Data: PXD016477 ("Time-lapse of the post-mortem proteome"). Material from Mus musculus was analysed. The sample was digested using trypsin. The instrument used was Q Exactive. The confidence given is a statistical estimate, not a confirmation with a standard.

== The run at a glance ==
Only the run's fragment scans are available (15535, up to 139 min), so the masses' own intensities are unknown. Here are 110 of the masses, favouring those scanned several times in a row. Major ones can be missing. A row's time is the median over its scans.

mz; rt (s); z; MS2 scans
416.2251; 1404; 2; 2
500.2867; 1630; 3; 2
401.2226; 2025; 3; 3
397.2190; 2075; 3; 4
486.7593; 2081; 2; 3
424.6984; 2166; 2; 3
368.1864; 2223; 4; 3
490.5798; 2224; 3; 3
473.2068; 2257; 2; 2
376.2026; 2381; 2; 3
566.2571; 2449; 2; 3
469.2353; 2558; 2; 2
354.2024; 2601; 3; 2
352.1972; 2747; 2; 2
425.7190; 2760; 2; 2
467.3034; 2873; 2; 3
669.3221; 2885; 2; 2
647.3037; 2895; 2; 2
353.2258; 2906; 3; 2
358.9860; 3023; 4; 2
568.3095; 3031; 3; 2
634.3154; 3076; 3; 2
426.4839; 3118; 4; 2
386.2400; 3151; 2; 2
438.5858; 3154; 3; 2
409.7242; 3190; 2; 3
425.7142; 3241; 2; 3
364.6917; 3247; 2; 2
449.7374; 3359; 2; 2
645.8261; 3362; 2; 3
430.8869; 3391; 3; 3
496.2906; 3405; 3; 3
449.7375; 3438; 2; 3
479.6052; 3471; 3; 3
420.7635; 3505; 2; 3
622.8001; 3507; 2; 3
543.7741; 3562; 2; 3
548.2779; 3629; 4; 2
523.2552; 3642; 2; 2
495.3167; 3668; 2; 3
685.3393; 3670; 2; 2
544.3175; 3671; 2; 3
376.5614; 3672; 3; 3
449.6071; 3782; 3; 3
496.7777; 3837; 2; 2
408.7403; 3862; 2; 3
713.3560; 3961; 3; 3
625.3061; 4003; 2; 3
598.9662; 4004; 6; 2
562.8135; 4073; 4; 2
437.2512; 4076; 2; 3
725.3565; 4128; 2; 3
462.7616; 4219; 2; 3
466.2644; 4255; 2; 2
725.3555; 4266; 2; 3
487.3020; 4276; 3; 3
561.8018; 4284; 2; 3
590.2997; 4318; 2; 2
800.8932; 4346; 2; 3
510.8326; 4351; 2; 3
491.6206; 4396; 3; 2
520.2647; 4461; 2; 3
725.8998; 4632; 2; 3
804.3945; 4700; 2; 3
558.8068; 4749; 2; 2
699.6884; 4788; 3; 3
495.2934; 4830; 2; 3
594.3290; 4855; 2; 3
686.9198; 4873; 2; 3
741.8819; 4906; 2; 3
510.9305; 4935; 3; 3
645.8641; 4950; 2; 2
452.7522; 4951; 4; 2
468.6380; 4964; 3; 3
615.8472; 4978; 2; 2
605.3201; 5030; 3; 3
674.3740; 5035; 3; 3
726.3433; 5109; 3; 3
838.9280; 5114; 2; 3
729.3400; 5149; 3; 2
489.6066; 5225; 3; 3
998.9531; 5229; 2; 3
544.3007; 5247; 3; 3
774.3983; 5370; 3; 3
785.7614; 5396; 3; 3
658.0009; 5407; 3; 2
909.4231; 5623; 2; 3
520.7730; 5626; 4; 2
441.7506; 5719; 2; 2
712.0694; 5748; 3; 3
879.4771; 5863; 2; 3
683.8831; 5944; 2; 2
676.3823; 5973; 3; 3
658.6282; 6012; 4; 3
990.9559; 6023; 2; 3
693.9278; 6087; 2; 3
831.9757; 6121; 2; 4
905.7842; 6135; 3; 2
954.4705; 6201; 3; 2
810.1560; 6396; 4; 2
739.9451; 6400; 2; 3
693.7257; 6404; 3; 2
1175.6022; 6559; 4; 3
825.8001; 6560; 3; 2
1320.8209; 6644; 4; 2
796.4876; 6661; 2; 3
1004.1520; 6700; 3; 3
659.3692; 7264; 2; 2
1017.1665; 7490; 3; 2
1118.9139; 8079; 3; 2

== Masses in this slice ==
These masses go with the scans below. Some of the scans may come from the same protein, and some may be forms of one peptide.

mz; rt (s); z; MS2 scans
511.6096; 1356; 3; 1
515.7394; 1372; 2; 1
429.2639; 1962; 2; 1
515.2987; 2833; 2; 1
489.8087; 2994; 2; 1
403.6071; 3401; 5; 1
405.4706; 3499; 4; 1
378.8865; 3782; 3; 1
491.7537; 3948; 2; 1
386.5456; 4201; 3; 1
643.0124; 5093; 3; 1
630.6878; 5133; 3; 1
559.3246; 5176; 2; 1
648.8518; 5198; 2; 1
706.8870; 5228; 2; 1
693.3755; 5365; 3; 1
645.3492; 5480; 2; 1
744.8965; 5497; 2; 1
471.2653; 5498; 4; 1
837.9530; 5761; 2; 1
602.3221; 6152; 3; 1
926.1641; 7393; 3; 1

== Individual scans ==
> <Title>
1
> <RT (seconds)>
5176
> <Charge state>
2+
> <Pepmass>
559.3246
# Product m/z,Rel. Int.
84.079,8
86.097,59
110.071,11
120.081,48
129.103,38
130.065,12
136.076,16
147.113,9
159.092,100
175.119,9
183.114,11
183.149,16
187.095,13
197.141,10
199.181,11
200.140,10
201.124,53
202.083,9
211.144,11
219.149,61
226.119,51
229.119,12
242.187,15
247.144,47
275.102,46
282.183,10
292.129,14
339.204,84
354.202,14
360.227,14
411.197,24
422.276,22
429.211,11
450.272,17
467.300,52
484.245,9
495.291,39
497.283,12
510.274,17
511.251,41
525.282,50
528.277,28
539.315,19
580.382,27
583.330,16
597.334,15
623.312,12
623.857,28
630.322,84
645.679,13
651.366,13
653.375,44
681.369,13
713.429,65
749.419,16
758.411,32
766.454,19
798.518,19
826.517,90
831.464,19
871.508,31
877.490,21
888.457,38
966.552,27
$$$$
Peaks accounted for:
mz,ion
86.097,imm. L/I
120.081,imm. F
159.092,imm. W
219.149,a2
247.144,b2
292.129,y2
339.204,int. PQL
360.227,b3
467.300,int. IKPQ
525.282,int. PQLW
630.322,y5
713.429,b6
758.411,y6
798.518,a7
826.517,b7
871.508,y7
Peptide candidates: {"VFIKPQLWS": "firm, 98%"}
From: C-reactive protein (Crp, P14847)

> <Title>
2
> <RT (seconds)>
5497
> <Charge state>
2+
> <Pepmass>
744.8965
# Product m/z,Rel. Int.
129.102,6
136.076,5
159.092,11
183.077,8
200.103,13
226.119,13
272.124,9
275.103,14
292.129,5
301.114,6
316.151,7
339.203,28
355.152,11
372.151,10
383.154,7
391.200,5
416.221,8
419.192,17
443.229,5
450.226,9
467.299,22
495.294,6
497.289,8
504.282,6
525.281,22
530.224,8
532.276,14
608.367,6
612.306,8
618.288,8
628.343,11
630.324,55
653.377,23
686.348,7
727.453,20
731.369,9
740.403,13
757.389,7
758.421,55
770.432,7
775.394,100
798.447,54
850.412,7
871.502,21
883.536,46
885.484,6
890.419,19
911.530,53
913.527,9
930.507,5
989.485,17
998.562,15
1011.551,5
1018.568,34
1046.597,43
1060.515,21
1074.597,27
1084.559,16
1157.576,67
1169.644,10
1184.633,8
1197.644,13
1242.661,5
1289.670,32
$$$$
Relative to scan 1, this peptide measures about 371.14 Da heavier. Recurring here: that scan's y2, y5, y6 and y7. Moved by the same mass: that scan's b2 to 618.288 (b6 here), b3 to 731.369 (b7 here), b6 to 1084.559 (b10 here), b7 to 1197.644 (b11 here).
Peaks accounted for:
mz,ion
159.092,imm. W
183.077,b2-NH3
200.103,b2
272.124,int. GDV
292.129,y2
301.114,int. QGD
339.203,int. PQL
372.151,b4
419.192,int. GDVF
467.299,int. IKPQ
525.281,int. PQLW
612.306,y5-H2O
618.288,b6
630.324,y5
731.369,b7
740.403,y6-H2O
758.421,y6
871.502,y7
1018.568,y8
1084.559,b10
1197.644,b11
1289.670,y11
Peptide candidates: {"AQGDVFIKPQLWS": "firm, 99%"}
From: C-reactive protein (Crp, P14847)

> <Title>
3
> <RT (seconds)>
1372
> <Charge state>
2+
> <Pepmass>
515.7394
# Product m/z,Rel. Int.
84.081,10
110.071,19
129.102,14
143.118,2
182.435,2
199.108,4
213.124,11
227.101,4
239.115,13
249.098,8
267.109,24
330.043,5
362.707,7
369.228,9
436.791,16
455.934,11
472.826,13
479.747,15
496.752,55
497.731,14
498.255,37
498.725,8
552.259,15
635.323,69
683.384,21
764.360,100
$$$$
Peaks accounted for:
mz,ion
110.071,imm. H
213.124,y2
239.115,a2
249.098,b2-H2O
267.109,b2
369.228,y3
635.323,y5
764.360,y6
Peptide candidates: {"HEEHERPP": "good, 95%"}
From: Cytochrome c oxidase subunit 6A1, mitochondrial (Cox6a1, P43024)

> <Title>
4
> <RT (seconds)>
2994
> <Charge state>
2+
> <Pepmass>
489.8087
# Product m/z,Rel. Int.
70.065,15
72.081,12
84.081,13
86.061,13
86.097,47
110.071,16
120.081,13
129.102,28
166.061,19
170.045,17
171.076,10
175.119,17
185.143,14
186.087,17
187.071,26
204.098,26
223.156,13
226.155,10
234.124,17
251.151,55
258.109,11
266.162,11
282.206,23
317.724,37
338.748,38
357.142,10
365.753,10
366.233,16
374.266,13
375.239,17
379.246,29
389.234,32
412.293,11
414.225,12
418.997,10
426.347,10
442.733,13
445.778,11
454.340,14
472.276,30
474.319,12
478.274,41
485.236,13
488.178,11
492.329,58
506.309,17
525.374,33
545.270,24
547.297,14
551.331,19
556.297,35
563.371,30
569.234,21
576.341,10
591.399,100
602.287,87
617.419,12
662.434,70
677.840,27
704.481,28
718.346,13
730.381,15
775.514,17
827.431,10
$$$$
Peaks accounted for:
mz,ion
72.081,imm. V
84.081,imm. K-NH3
86.097,imm. L/I
110.071,imm. H
186.087,y2-H2O
187.071,y2-NH3
204.098,y2
223.156,a2
251.151,b2
258.109,y3-NH3
379.246,b3
454.340,int. KLVI
474.319,b4-H2O
492.329,b4
591.399,b5
704.481,b6
775.514,b7
Peptide candidates: {"IHKLVIANA": "firm, 99%"}
From: Myosin-binding protein C, slow-type (Mybpc1, A0A571BEN1)

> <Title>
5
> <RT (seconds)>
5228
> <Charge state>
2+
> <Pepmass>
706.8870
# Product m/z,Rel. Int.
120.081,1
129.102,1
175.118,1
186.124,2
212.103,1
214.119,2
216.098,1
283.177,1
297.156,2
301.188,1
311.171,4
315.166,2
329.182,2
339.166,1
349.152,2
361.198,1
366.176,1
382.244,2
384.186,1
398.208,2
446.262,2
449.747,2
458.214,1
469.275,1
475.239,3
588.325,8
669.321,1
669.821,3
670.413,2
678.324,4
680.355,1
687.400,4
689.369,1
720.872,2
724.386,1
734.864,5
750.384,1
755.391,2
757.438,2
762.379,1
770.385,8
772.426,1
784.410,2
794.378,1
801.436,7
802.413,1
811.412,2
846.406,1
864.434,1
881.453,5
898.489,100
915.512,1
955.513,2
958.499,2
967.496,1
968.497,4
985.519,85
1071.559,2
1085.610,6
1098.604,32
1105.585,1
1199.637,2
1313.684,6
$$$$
Peaks accounted for:
mz,ion
129.102,a2
175.118,y1
186.124,a3
212.103,int. PN
214.119,b3
216.098,int. GGT
297.156,b4-H2O
311.171,int. PNV
315.166,b4
329.182,int. GGTL
361.198,y2
449.747,y7++
458.214,y3-NH3
475.239,y3
588.325,y4
784.410,y6-NH3
801.436,y6
898.489,y7
968.497,y8-NH3
985.519,y8
1098.604,y9
1313.684,y12
Peptide candidates: {"VGGTLSPNVLNWR": "firm, 99%"}
From: C-reactive protein (Crp, P14847)

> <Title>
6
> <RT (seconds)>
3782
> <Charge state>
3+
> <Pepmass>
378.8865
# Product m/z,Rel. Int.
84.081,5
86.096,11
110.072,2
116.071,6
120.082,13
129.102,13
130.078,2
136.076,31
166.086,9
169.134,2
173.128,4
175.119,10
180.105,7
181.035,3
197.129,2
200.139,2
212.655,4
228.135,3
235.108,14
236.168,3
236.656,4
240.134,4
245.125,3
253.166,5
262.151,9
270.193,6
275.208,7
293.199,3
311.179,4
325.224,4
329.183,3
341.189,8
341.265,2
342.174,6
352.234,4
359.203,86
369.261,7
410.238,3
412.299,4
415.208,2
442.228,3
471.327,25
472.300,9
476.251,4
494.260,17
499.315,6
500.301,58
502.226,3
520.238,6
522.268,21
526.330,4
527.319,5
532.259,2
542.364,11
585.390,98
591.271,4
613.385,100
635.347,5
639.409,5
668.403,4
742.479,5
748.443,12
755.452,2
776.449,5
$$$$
Peaks accounted for:
mz,ion
86.096,imm. L/I
136.076,imm. Y
175.119,y1
180.105,y3++
245.125,y2-NH3
253.166,b2-NH3
262.151,y2
270.193,b2
341.265,a3
342.174,y3-NH3
352.234,b3-NH3
359.203,y3
369.261,b3
500.301,b4
522.268,y4
585.390,a5
613.385,b5
635.347,y5
776.449,b6
Peptide candidates: {"IRVMLYPSR": "firm, 99%"}
From: Large ribosomal subunit protein eL33 (Rpl35a, O55142)

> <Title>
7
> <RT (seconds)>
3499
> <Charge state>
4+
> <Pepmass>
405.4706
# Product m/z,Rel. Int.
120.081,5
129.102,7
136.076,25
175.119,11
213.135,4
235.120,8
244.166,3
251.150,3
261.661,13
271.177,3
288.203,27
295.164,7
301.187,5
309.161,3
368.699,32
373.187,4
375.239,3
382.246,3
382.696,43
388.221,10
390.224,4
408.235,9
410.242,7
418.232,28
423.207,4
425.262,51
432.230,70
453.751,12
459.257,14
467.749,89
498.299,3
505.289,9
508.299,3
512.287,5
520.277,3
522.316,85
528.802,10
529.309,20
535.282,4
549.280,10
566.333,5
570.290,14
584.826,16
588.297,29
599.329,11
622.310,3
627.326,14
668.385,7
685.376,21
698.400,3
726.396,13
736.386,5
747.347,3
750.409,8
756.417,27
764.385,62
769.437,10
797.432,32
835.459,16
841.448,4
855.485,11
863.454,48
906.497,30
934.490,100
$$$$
Peaks accounted for:
mz,ion
120.081,imm. F
136.076,imm. Y
175.119,y1
213.135,y3++
235.120,int. PH
251.150,int. HL
261.661,y4++
271.177,y2-NH3
288.203,y2
309.161,b5++
382.696,b6++
408.235,y3-NH3
423.207,b3
425.262,y3
432.230,b7++
467.749,b8++
505.289,y4-NH3
512.287,int. PPFVA
522.316,y4
549.280,b9++
685.376,y5
736.386,a6
756.417,y6
764.385,b6
835.459,a7
855.485,y7
863.454,b7
906.497,a8
934.490,b8
Peptide candidates: {"HERPPFVAYPHLR": "firm, 99%"}
From: Cytochrome c oxidase subunit 6A1, mitochondrial (Cox6a1, P43024)

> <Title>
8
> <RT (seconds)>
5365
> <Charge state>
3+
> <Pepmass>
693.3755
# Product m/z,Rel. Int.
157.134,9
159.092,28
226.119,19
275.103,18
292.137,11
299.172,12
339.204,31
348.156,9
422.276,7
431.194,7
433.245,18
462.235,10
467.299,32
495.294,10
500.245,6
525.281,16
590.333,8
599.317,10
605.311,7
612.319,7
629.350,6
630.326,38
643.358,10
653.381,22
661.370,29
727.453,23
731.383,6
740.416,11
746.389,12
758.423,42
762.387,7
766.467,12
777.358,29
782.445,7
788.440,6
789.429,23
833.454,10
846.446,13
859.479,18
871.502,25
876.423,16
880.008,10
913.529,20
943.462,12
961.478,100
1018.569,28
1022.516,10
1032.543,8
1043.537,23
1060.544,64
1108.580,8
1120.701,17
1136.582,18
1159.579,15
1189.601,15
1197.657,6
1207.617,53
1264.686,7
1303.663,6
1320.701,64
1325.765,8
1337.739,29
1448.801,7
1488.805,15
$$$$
Compared with scan 2, this peptide measures about 589.33 Da heavier. Recurring here: scan 2's y5, y6, y7 and y8. Shifted by that mass: scan 2's b2 to 789.429 (b7 here), b4 to 961.478 (b9 here), b6 to 1207.617 (b11 here), b7 to 1320.701 (b12 here).
Peaks accounted for:
mz,ion
157.134,a2
159.092,imm. W
226.119,int. PQ
299.172,b3
339.204,int. PQL
462.235,b4
467.299,int. IKPQ
525.281,int. PQLW
590.333,b5
612.319,y5-H2O
630.326,y5
643.358,b6-H2O
661.370,b6
740.416,y6-H2O
758.423,y6
789.429,b7
846.446,b8
871.502,y7
943.462,b9-H2O
961.478,b9
1018.569,y8
1060.544,b10
1189.601,b11-H2O
1207.617,b11
1303.663,b12-NH3
1320.701,b12
1448.801,b13
1488.805,y13
Peptide candidates: {"ALNYKAQGDVFIKPQLWS": "firm, 99%"}
From: C-reactive protein (Crp, P14847)

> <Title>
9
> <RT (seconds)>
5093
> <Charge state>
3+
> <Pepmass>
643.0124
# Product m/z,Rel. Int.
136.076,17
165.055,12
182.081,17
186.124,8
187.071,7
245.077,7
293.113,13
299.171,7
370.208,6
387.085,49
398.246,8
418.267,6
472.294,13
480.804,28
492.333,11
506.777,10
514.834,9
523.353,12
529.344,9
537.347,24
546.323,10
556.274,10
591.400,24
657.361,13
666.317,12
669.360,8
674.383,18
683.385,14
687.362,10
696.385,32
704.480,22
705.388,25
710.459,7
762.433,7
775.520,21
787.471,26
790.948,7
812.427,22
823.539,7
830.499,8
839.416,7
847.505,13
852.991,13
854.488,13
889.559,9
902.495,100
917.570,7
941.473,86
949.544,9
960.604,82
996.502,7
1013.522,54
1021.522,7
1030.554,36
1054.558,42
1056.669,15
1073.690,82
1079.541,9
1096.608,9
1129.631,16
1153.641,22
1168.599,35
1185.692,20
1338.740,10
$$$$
Compared with scan 4, this peptide measures about 948.41 Da heavier. Shared peaks include scan 4's b4, b5, b6 and b7.
Peaks accounted for:
mz,ion
136.076,imm. Y
182.081,y1
293.113,y2-H2O
299.171,int. IAN
370.208,int. IANA
472.294,b9-NH3++
480.804,b9++
492.333,b4
537.347,b10++
591.400,b5
704.480,b6
775.520,b7
889.559,b8
960.604,b9
1056.669,b10-NH3
1073.690,b10
Peptide candidates: {"IHKLVIANALIEDEGEY": "firm, 99%"}
From: Myosin-binding protein C, slow-type (Mybpc1, A0A571BEN1)

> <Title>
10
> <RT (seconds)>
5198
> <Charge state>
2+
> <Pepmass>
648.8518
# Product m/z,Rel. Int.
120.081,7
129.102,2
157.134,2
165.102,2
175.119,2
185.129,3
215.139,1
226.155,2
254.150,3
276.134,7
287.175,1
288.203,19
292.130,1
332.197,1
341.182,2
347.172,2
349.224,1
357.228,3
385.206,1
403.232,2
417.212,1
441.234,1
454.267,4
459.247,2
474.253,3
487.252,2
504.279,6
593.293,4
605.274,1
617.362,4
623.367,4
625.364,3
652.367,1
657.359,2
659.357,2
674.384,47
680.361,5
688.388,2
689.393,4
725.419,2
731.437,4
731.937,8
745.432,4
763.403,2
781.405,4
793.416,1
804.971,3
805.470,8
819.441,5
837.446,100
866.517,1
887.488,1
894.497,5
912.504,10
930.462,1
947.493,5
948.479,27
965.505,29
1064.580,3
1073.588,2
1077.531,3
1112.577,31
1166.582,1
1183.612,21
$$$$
Peaks accounted for:
mz,ion
120.081,imm. F
157.134,a2
175.119,y1
185.129,b2
215.139,int. IT
276.134,int. FQ
288.203,y2
292.130,int. QY
332.197,b3
347.172,int. AFQ
403.232,y3
474.253,y8-H2O++
487.252,y4-NH3
504.279,y4
617.362,y5
657.359,y6-NH3
674.384,y6
819.441,y7-H2O
837.446,y7
947.493,y8-H2O
948.479,y8-NH3
965.505,y8
1112.577,y9
1166.582,y10-NH3
1183.612,y10
Peptide candidates: {"IAFQYGITDLR": "firm, 99%"}
From: Myosin-binding protein C, slow-type (Mybpc1, A0A571BEN1)

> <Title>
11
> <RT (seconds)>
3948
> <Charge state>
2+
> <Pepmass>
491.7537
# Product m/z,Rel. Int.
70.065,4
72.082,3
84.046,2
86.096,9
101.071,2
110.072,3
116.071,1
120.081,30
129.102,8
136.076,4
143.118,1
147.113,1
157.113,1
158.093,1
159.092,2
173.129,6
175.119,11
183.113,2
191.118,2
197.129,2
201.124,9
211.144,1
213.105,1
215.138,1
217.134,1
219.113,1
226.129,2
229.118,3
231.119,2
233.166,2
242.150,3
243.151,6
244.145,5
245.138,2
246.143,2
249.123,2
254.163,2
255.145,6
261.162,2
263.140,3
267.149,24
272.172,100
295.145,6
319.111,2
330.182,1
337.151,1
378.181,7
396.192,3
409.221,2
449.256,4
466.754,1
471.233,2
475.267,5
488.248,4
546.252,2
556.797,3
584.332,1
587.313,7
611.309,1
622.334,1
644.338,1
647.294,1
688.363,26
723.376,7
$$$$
Peaks accounted for:
mz,ion
70.065,imm. P
72.082,imm. V
120.081,imm. F
158.093,y1-NH3
173.129,int. TV-CO
175.119,y1
183.113,int. TV-H2O
201.124,int. TV
249.123,int. FT
254.163,y2-H2O
255.145,y2-NH3
267.149,a2
272.172,y2
295.145,b2
378.181,b3-H2O
396.192,b3
488.248,y4
587.313,y5
688.363,y6
Peptide candidates: {"FFTVTDPR": "firm, 98%"}
From: Sideroflexin-3 (Sfxn3, Q91V61) (or a close relative)

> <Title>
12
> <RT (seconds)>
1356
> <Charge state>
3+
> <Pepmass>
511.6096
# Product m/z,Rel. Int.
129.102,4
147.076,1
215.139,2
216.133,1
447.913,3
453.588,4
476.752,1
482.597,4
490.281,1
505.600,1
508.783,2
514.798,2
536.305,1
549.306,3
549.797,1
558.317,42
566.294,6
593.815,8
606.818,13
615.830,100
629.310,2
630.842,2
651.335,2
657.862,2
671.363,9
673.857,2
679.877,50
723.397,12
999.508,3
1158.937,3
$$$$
Peaks accounted for:
mz,ion
147.076,a2
216.133,int. SK
453.588,y13+++
482.597,y14+++
505.600,prec-H2O+++
566.294,b12++
606.818,y12-H2O++
615.830,y12++
671.363,y13-NH3++
679.877,y13++
723.397,y14++
Peptide candidates: {"SSKVATGSDIGQARR": "good, 85%"}
From: Guanine nucleotide-binding protein subunit gamma (Gng14, B2RVA4)

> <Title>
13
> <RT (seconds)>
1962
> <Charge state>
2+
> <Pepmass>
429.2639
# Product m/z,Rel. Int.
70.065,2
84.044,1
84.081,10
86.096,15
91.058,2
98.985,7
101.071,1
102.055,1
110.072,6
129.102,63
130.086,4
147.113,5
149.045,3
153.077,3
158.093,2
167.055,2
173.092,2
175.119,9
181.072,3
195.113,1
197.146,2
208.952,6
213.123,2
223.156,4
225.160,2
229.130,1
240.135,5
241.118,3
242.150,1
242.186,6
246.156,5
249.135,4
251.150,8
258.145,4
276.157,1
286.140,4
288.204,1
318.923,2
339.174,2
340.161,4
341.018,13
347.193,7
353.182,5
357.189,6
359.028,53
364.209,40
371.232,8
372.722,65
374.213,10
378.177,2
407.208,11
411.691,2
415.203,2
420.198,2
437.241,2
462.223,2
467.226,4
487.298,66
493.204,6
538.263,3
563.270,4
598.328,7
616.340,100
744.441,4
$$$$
Peaks accounted for:
mz,ion
84.044,imm. E-H2O
84.081,imm. K-NH3
86.096,imm. L/I
101.071,imm. Q
102.055,imm. E
158.093,y1-NH3
175.119,y1
225.160,b2-NH3
229.130,y2-NH3
240.135,int. KE-H2O
242.150,int. LQ
242.186,b2
246.156,y2
258.145,int. KE
357.189,y3-NH3
364.209,y6-NH3++
371.232,b3
372.722,y6++
374.213,y3
487.298,y4
598.328,y5-H2O
616.340,y5
744.441,y6
Peptide candidates: {"IKELQAR": "good, 90%"}

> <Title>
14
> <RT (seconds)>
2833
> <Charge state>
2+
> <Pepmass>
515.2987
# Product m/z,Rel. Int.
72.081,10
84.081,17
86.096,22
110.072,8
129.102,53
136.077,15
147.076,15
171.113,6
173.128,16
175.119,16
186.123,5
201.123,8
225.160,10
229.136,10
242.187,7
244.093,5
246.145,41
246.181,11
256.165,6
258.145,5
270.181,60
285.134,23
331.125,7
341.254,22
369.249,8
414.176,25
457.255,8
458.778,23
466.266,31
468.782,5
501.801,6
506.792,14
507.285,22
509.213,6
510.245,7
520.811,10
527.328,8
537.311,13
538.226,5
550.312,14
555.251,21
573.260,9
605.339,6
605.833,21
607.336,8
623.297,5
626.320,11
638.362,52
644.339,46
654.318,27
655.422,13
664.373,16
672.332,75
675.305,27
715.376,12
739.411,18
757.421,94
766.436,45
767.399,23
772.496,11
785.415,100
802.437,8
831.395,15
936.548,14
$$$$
Peaks accounted for: none
Peptide candidates: unidentified

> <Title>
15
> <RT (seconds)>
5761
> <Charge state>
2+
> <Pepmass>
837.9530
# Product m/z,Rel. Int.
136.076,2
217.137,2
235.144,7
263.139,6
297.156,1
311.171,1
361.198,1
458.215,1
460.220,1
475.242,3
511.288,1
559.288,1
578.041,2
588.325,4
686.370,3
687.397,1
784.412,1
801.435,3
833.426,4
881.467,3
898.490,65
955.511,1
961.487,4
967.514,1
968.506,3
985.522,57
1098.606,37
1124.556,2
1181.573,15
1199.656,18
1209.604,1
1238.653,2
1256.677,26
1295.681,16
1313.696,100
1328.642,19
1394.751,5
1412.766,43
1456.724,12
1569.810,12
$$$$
Compared with scan 5, this peptide measures about 262.13 Da heavier. Recurring here: that scan's y2, y3, y4, y6, y7, y8, y9 and y12.
Peaks accounted for:
mz,ion
136.076,imm. Y
235.144,a2
263.139,b2
311.171,int. PNV
361.198,y2
458.215,y3-NH3
475.242,y3
559.288,b6-H2O
588.325,y4
687.397,y5
784.412,y6-NH3
801.435,y6
881.467,y7-NH3
898.490,y7
967.514,y8-H2O
985.522,y8
1098.606,y9
1199.656,y10
1256.677,y11
1295.681,y12-H2O
1313.696,y12
1394.751,y13-H2O
1412.766,y13
Peptide candidates: {"VYVGGTLSPNVLNWR": "firm, 99%"}
From: C-reactive protein (Crp, P14847)

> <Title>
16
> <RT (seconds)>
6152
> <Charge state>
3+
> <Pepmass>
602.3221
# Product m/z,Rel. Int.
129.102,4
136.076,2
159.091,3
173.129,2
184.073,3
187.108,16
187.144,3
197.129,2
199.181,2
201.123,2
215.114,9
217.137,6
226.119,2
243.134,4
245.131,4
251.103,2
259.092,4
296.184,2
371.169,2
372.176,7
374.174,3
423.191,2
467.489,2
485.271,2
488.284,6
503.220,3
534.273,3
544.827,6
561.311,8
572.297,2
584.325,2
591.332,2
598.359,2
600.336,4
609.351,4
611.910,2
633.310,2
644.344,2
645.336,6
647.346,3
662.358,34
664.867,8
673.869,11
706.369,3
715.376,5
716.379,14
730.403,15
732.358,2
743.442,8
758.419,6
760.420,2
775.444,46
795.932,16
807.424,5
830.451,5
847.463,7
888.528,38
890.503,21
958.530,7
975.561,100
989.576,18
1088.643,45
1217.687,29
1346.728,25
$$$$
Peaks accounted for:
mz,ion
129.102,y1-H2O
173.129,int. LS-CO
187.108,a2
201.123,int. LS
217.137,int. ML-CO
243.134,int. LE
245.131,int. ML
259.092,int. EE
372.176,int. LEE
374.174,int. MLE
488.284,y9++
503.220,int. MLEE
544.827,y10++
561.311,y5
600.336,y11-H2O++
609.351,y11++
644.344,y6-H2O
645.336,y6-NH3
662.358,y6
664.867,y12-H2O++
673.869,y12++
758.419,y7-NH3
775.444,y7
795.932,y14++
888.528,y8
958.530,y9-NH3
975.561,y9
1088.643,y10
1217.687,y11
1346.728,y12
Peptide candidates: {"DVMLEELSLLTNRGSK": "firm, 99%"}
From: Myozenin-1 (Myoz1, Q9JK37)

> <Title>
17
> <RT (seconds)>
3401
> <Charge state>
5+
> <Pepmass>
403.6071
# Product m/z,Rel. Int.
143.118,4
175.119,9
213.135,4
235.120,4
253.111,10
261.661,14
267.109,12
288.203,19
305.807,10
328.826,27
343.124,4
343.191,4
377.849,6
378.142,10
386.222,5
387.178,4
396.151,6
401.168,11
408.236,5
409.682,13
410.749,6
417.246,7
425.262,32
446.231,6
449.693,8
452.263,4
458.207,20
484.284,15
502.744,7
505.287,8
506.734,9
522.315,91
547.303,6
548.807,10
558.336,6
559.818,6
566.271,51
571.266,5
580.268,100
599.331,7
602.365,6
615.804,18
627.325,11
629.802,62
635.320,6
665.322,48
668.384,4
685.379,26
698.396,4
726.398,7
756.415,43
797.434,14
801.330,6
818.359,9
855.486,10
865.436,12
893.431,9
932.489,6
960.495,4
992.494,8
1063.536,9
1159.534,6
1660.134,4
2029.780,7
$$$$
Relative to scan 7, this peptide measures about 395.15 Da heavier. The peaks in common include scan 7's y2, y3, y3++, y4, y4++, y5, y6 and y7. Moved by the same mass, divided by the ion's charge: scan 7's b3 to 818.359 (b6 here), b5++ to 506.734 (b8++ here), b6 to 1159.534 (b9 here), b6++ to 580.268 (b9++ here), b7++ to 629.802 (b10++ here).
Peaks accounted for:
mz,ion
175.119,y1
213.135,y3++
235.120,int. PH
261.661,y4++
267.109,b2
288.203,y2
305.807,b7+++
343.191,y5++
378.142,b3-H2O
387.178,b9+++
396.151,b3
401.168,b6-NH3++
408.236,y3-NH3
409.682,b6++
425.262,y3
449.693,b7-NH3++
458.207,b7++
505.287,y4-NH3
506.734,b8++
522.315,y4
571.266,b9-H2O++
580.268,b9++
629.802,b10++
665.322,b11++
685.379,y5
756.415,y6
801.330,b6-NH3
818.359,b6
855.486,y7
1159.534,b9
Peptide candidates: {"HEEHERPPFVAYPHLR": "firm, 99%"}
From: Cytochrome c oxidase subunit 6A1, mitochondrial (Cox6a1, P43024)

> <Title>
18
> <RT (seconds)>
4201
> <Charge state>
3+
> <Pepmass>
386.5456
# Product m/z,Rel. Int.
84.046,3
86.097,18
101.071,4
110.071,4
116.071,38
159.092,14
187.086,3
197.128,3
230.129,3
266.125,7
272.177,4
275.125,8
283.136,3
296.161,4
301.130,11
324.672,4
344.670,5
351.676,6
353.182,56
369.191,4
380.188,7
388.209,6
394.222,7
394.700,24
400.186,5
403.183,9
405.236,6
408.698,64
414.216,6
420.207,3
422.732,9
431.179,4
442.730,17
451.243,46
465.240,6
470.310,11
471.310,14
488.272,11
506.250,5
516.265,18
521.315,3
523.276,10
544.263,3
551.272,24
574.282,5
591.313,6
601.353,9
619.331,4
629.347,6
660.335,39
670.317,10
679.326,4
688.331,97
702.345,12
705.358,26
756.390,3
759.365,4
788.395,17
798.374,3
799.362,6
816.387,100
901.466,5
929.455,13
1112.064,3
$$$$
Peaks accounted for: none
Peptide candidates: none found

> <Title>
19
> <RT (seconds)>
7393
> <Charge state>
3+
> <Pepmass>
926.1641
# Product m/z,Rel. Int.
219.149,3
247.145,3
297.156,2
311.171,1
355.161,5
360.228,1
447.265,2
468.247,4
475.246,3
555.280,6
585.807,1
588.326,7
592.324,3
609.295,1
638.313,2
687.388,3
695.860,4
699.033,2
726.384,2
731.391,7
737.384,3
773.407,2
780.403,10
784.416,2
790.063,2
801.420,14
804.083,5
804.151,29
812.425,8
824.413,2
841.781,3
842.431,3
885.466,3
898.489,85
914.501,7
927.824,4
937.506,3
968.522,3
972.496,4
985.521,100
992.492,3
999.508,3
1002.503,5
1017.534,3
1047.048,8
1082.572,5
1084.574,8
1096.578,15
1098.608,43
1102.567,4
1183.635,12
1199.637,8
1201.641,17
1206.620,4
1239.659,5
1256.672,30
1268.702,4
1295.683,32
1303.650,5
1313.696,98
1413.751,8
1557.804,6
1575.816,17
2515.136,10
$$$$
Relative to scan 15, the neutral mass is about 1101.58 Da heavier. Recurring here: that scan's y4, y5, y7, y8, y9, y10, y11 and y12.
Peaks accounted for:
mz,ion
219.149,a2
247.145,b2
311.171,int. PNV
355.161,int. PEQ
360.228,b3
447.265,b4
468.247,int. PEQI
475.246,y3
555.280,int. PEQIS
588.326,y4
687.388,y5
784.416,y6-NH3
801.420,b7
898.489,y7
914.501,b8
985.521,y8
1084.574,b10-H2O
1098.608,y9
1102.567,b10
1183.635,b11-H2O
1199.637,y10
1201.641,b11
1239.659,y11-NH3
1256.672,y11
1295.683,y12-H2O
1313.696,y12
1557.804,y14-H2O
1575.816,y14
Peptide candidates: {"FVLSPEQISTVYVGGTLSPNVLNWR": "firm, 99%"}
From: C-reactive protein (Crp, P14847)

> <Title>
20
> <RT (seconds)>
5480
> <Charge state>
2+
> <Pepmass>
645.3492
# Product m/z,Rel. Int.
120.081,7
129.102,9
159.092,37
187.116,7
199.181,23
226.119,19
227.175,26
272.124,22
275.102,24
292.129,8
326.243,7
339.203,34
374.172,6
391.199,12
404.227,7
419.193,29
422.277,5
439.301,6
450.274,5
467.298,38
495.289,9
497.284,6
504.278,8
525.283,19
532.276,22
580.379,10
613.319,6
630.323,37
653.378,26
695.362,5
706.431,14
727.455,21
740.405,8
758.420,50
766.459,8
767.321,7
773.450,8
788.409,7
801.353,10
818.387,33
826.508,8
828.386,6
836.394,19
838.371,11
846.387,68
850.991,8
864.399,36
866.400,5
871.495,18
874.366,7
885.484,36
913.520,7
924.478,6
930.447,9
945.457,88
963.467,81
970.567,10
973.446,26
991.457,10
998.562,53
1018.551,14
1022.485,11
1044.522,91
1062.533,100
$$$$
Compared with scan 1, this peptide measures about 172.05 Da heavier. Shared peaks include scan 1's y2, y5 and y6. Shifted by that mass: scan 1's b2 to 419.193 (b4 here), b3 to 532.276 (b5 here), b6 to 885.484 (b8 here), b7 to 998.562 (b9 here).
Peaks accounted for:
mz,ion
120.081,imm. F
159.092,imm. W
272.124,b3
292.129,y2
339.203,int. PQL
391.199,a4
419.193,b4
467.298,int. IKPQ
504.278,a5
525.283,int. PQLW
532.276,b5
630.323,y5
740.405,b7-NH3
758.420,y6
885.484,b8
970.567,a9
998.562,b9
Peptide candidates: {"GDVFIKPQLWS": "firm, 99%"}
From: C-reactive protein (Crp, P14847)

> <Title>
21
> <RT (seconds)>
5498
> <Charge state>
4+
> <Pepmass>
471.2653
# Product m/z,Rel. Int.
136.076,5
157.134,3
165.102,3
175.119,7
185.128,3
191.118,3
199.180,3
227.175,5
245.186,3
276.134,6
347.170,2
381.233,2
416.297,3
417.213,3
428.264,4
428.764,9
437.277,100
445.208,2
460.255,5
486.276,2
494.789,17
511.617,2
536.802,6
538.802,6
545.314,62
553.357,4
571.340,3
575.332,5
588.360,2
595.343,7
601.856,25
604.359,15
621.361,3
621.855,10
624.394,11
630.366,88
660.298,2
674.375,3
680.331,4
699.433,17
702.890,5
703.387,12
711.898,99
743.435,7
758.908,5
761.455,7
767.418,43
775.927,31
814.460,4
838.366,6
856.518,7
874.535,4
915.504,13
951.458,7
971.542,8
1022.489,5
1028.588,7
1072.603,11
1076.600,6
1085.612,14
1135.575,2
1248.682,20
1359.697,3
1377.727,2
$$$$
Peaks accounted for:
mz,ion
136.076,imm. Y
157.134,a2
175.119,y1
185.128,b2
276.134,int. FQ
347.170,int. AFQ
416.297,y3
428.764,y7-NH3++
437.277,y7++
460.255,b4
486.276,y8-NH3++
494.789,y8++
536.802,y9-NH3++
545.314,y9++
601.856,y10++
604.359,y5
621.361,y11-H2O++
621.855,y11-NH3++
630.366,y11++
702.890,y12-H2O++
703.387,y12-NH3++
711.898,y12++
743.435,y6-NH3
767.418,y13-NH3++
775.927,y13++
856.518,y7-NH3
971.542,y8-NH3
Peptide candidates: {"IAFQYGITDLRGMLKR": "firm, 99%"}
From: Myosin-binding protein C, slow-type (Mybpc1, A0A571BEN1)

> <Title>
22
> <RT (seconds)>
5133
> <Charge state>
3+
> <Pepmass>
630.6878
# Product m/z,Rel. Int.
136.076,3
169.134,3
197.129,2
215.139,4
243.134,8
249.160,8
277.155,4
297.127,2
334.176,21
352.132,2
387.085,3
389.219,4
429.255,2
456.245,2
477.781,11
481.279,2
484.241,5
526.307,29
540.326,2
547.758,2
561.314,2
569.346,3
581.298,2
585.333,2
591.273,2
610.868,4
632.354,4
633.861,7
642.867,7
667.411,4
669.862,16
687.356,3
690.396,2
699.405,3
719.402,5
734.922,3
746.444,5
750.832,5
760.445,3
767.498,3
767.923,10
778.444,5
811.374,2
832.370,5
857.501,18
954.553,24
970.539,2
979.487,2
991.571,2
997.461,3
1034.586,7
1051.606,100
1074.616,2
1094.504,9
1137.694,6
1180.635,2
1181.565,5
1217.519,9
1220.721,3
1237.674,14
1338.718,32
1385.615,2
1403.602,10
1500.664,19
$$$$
Peaks accounted for:
mz,ion
169.134,int. PV-CO
197.129,int. PV
215.139,a2
243.134,b2
429.255,y7++
477.781,y8++
484.241,int. PVTGE
526.307,y9++
561.314,y4
632.354,y5
669.862,y12++
719.402,y13++
760.445,y6
767.923,y14++
857.501,y7
954.553,y8
1034.586,y9-NH3
1051.606,y9
1237.674,y11
1338.718,y12
Peptide candidates: {"LEIPVTGEPPPKAIWSR": "firm, 99%"}
From: Myosin-binding protein C, slow-type (Mybpc1, A0A571BEN1)

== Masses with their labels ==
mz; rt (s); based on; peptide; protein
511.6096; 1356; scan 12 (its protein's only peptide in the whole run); SSKVATGSDIGQARR; Gng14 (rests on one peptide)
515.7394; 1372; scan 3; HEEHERPP; Cox6a1
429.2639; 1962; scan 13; IKELQAR; -
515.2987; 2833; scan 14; not assigned; -
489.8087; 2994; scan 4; IHKLVIANA; Mybpc1
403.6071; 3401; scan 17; HEEHERPPFVAYPHLR; Cox6a1
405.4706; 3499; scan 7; HERPPFVAYPHLR; Cox6a1
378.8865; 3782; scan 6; IRVMLYPSR; Rpl35a
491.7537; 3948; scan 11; FFTVTDPR; Sfxn3 (or a close relative)
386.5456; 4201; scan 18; not assigned; -
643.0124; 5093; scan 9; IHKLVIANALIEDEGEY; Mybpc1
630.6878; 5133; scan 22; LEIPVTGEPPPKAIWSR; Mybpc1
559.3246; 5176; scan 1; VFIKPQLWS; Crp
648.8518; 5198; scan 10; IAFQYGITDLR; Mybpc1
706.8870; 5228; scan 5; VGGTLSPNVLNWR; Crp
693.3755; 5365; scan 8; ALNYKAQGDVFIKPQLWS; Crp
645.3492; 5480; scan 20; GDVFIKPQLWS; Crp
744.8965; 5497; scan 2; AQGDVFIKPQLWS; Crp
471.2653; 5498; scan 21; IAFQYGITDLRGMLKR; Mybpc1
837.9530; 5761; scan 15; VYVGGTLSPNVLNWR; Crp
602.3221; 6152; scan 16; DVMLEELSLLTNRGSK; Myoz1
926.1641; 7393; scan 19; FVLSPEQISTVYVGGTLSPNVLNWR; Crp

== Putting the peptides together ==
- Scans 1, 2, 5, 8, 15, 19 and 20: 7 peptides of C-reactive protein (Crp, P14847). These scans cover residues 183-225 of its 225 residues.
- Scans 3, 7 and 17: 3 peptides of Cytochrome c oxidase subunit 6A1, mitochondrial (Cox6a1, P43024). These scans cover residues 65-80 of its 111 residues.
- Scans 4, 9, 10, 21 and 22: 5 peptides of Myosin-binding protein C, slow-type (Mybpc1, A0A571BEN1). These scans cover residues 212-227, 472-488 and 532-548 of its 1139 residues.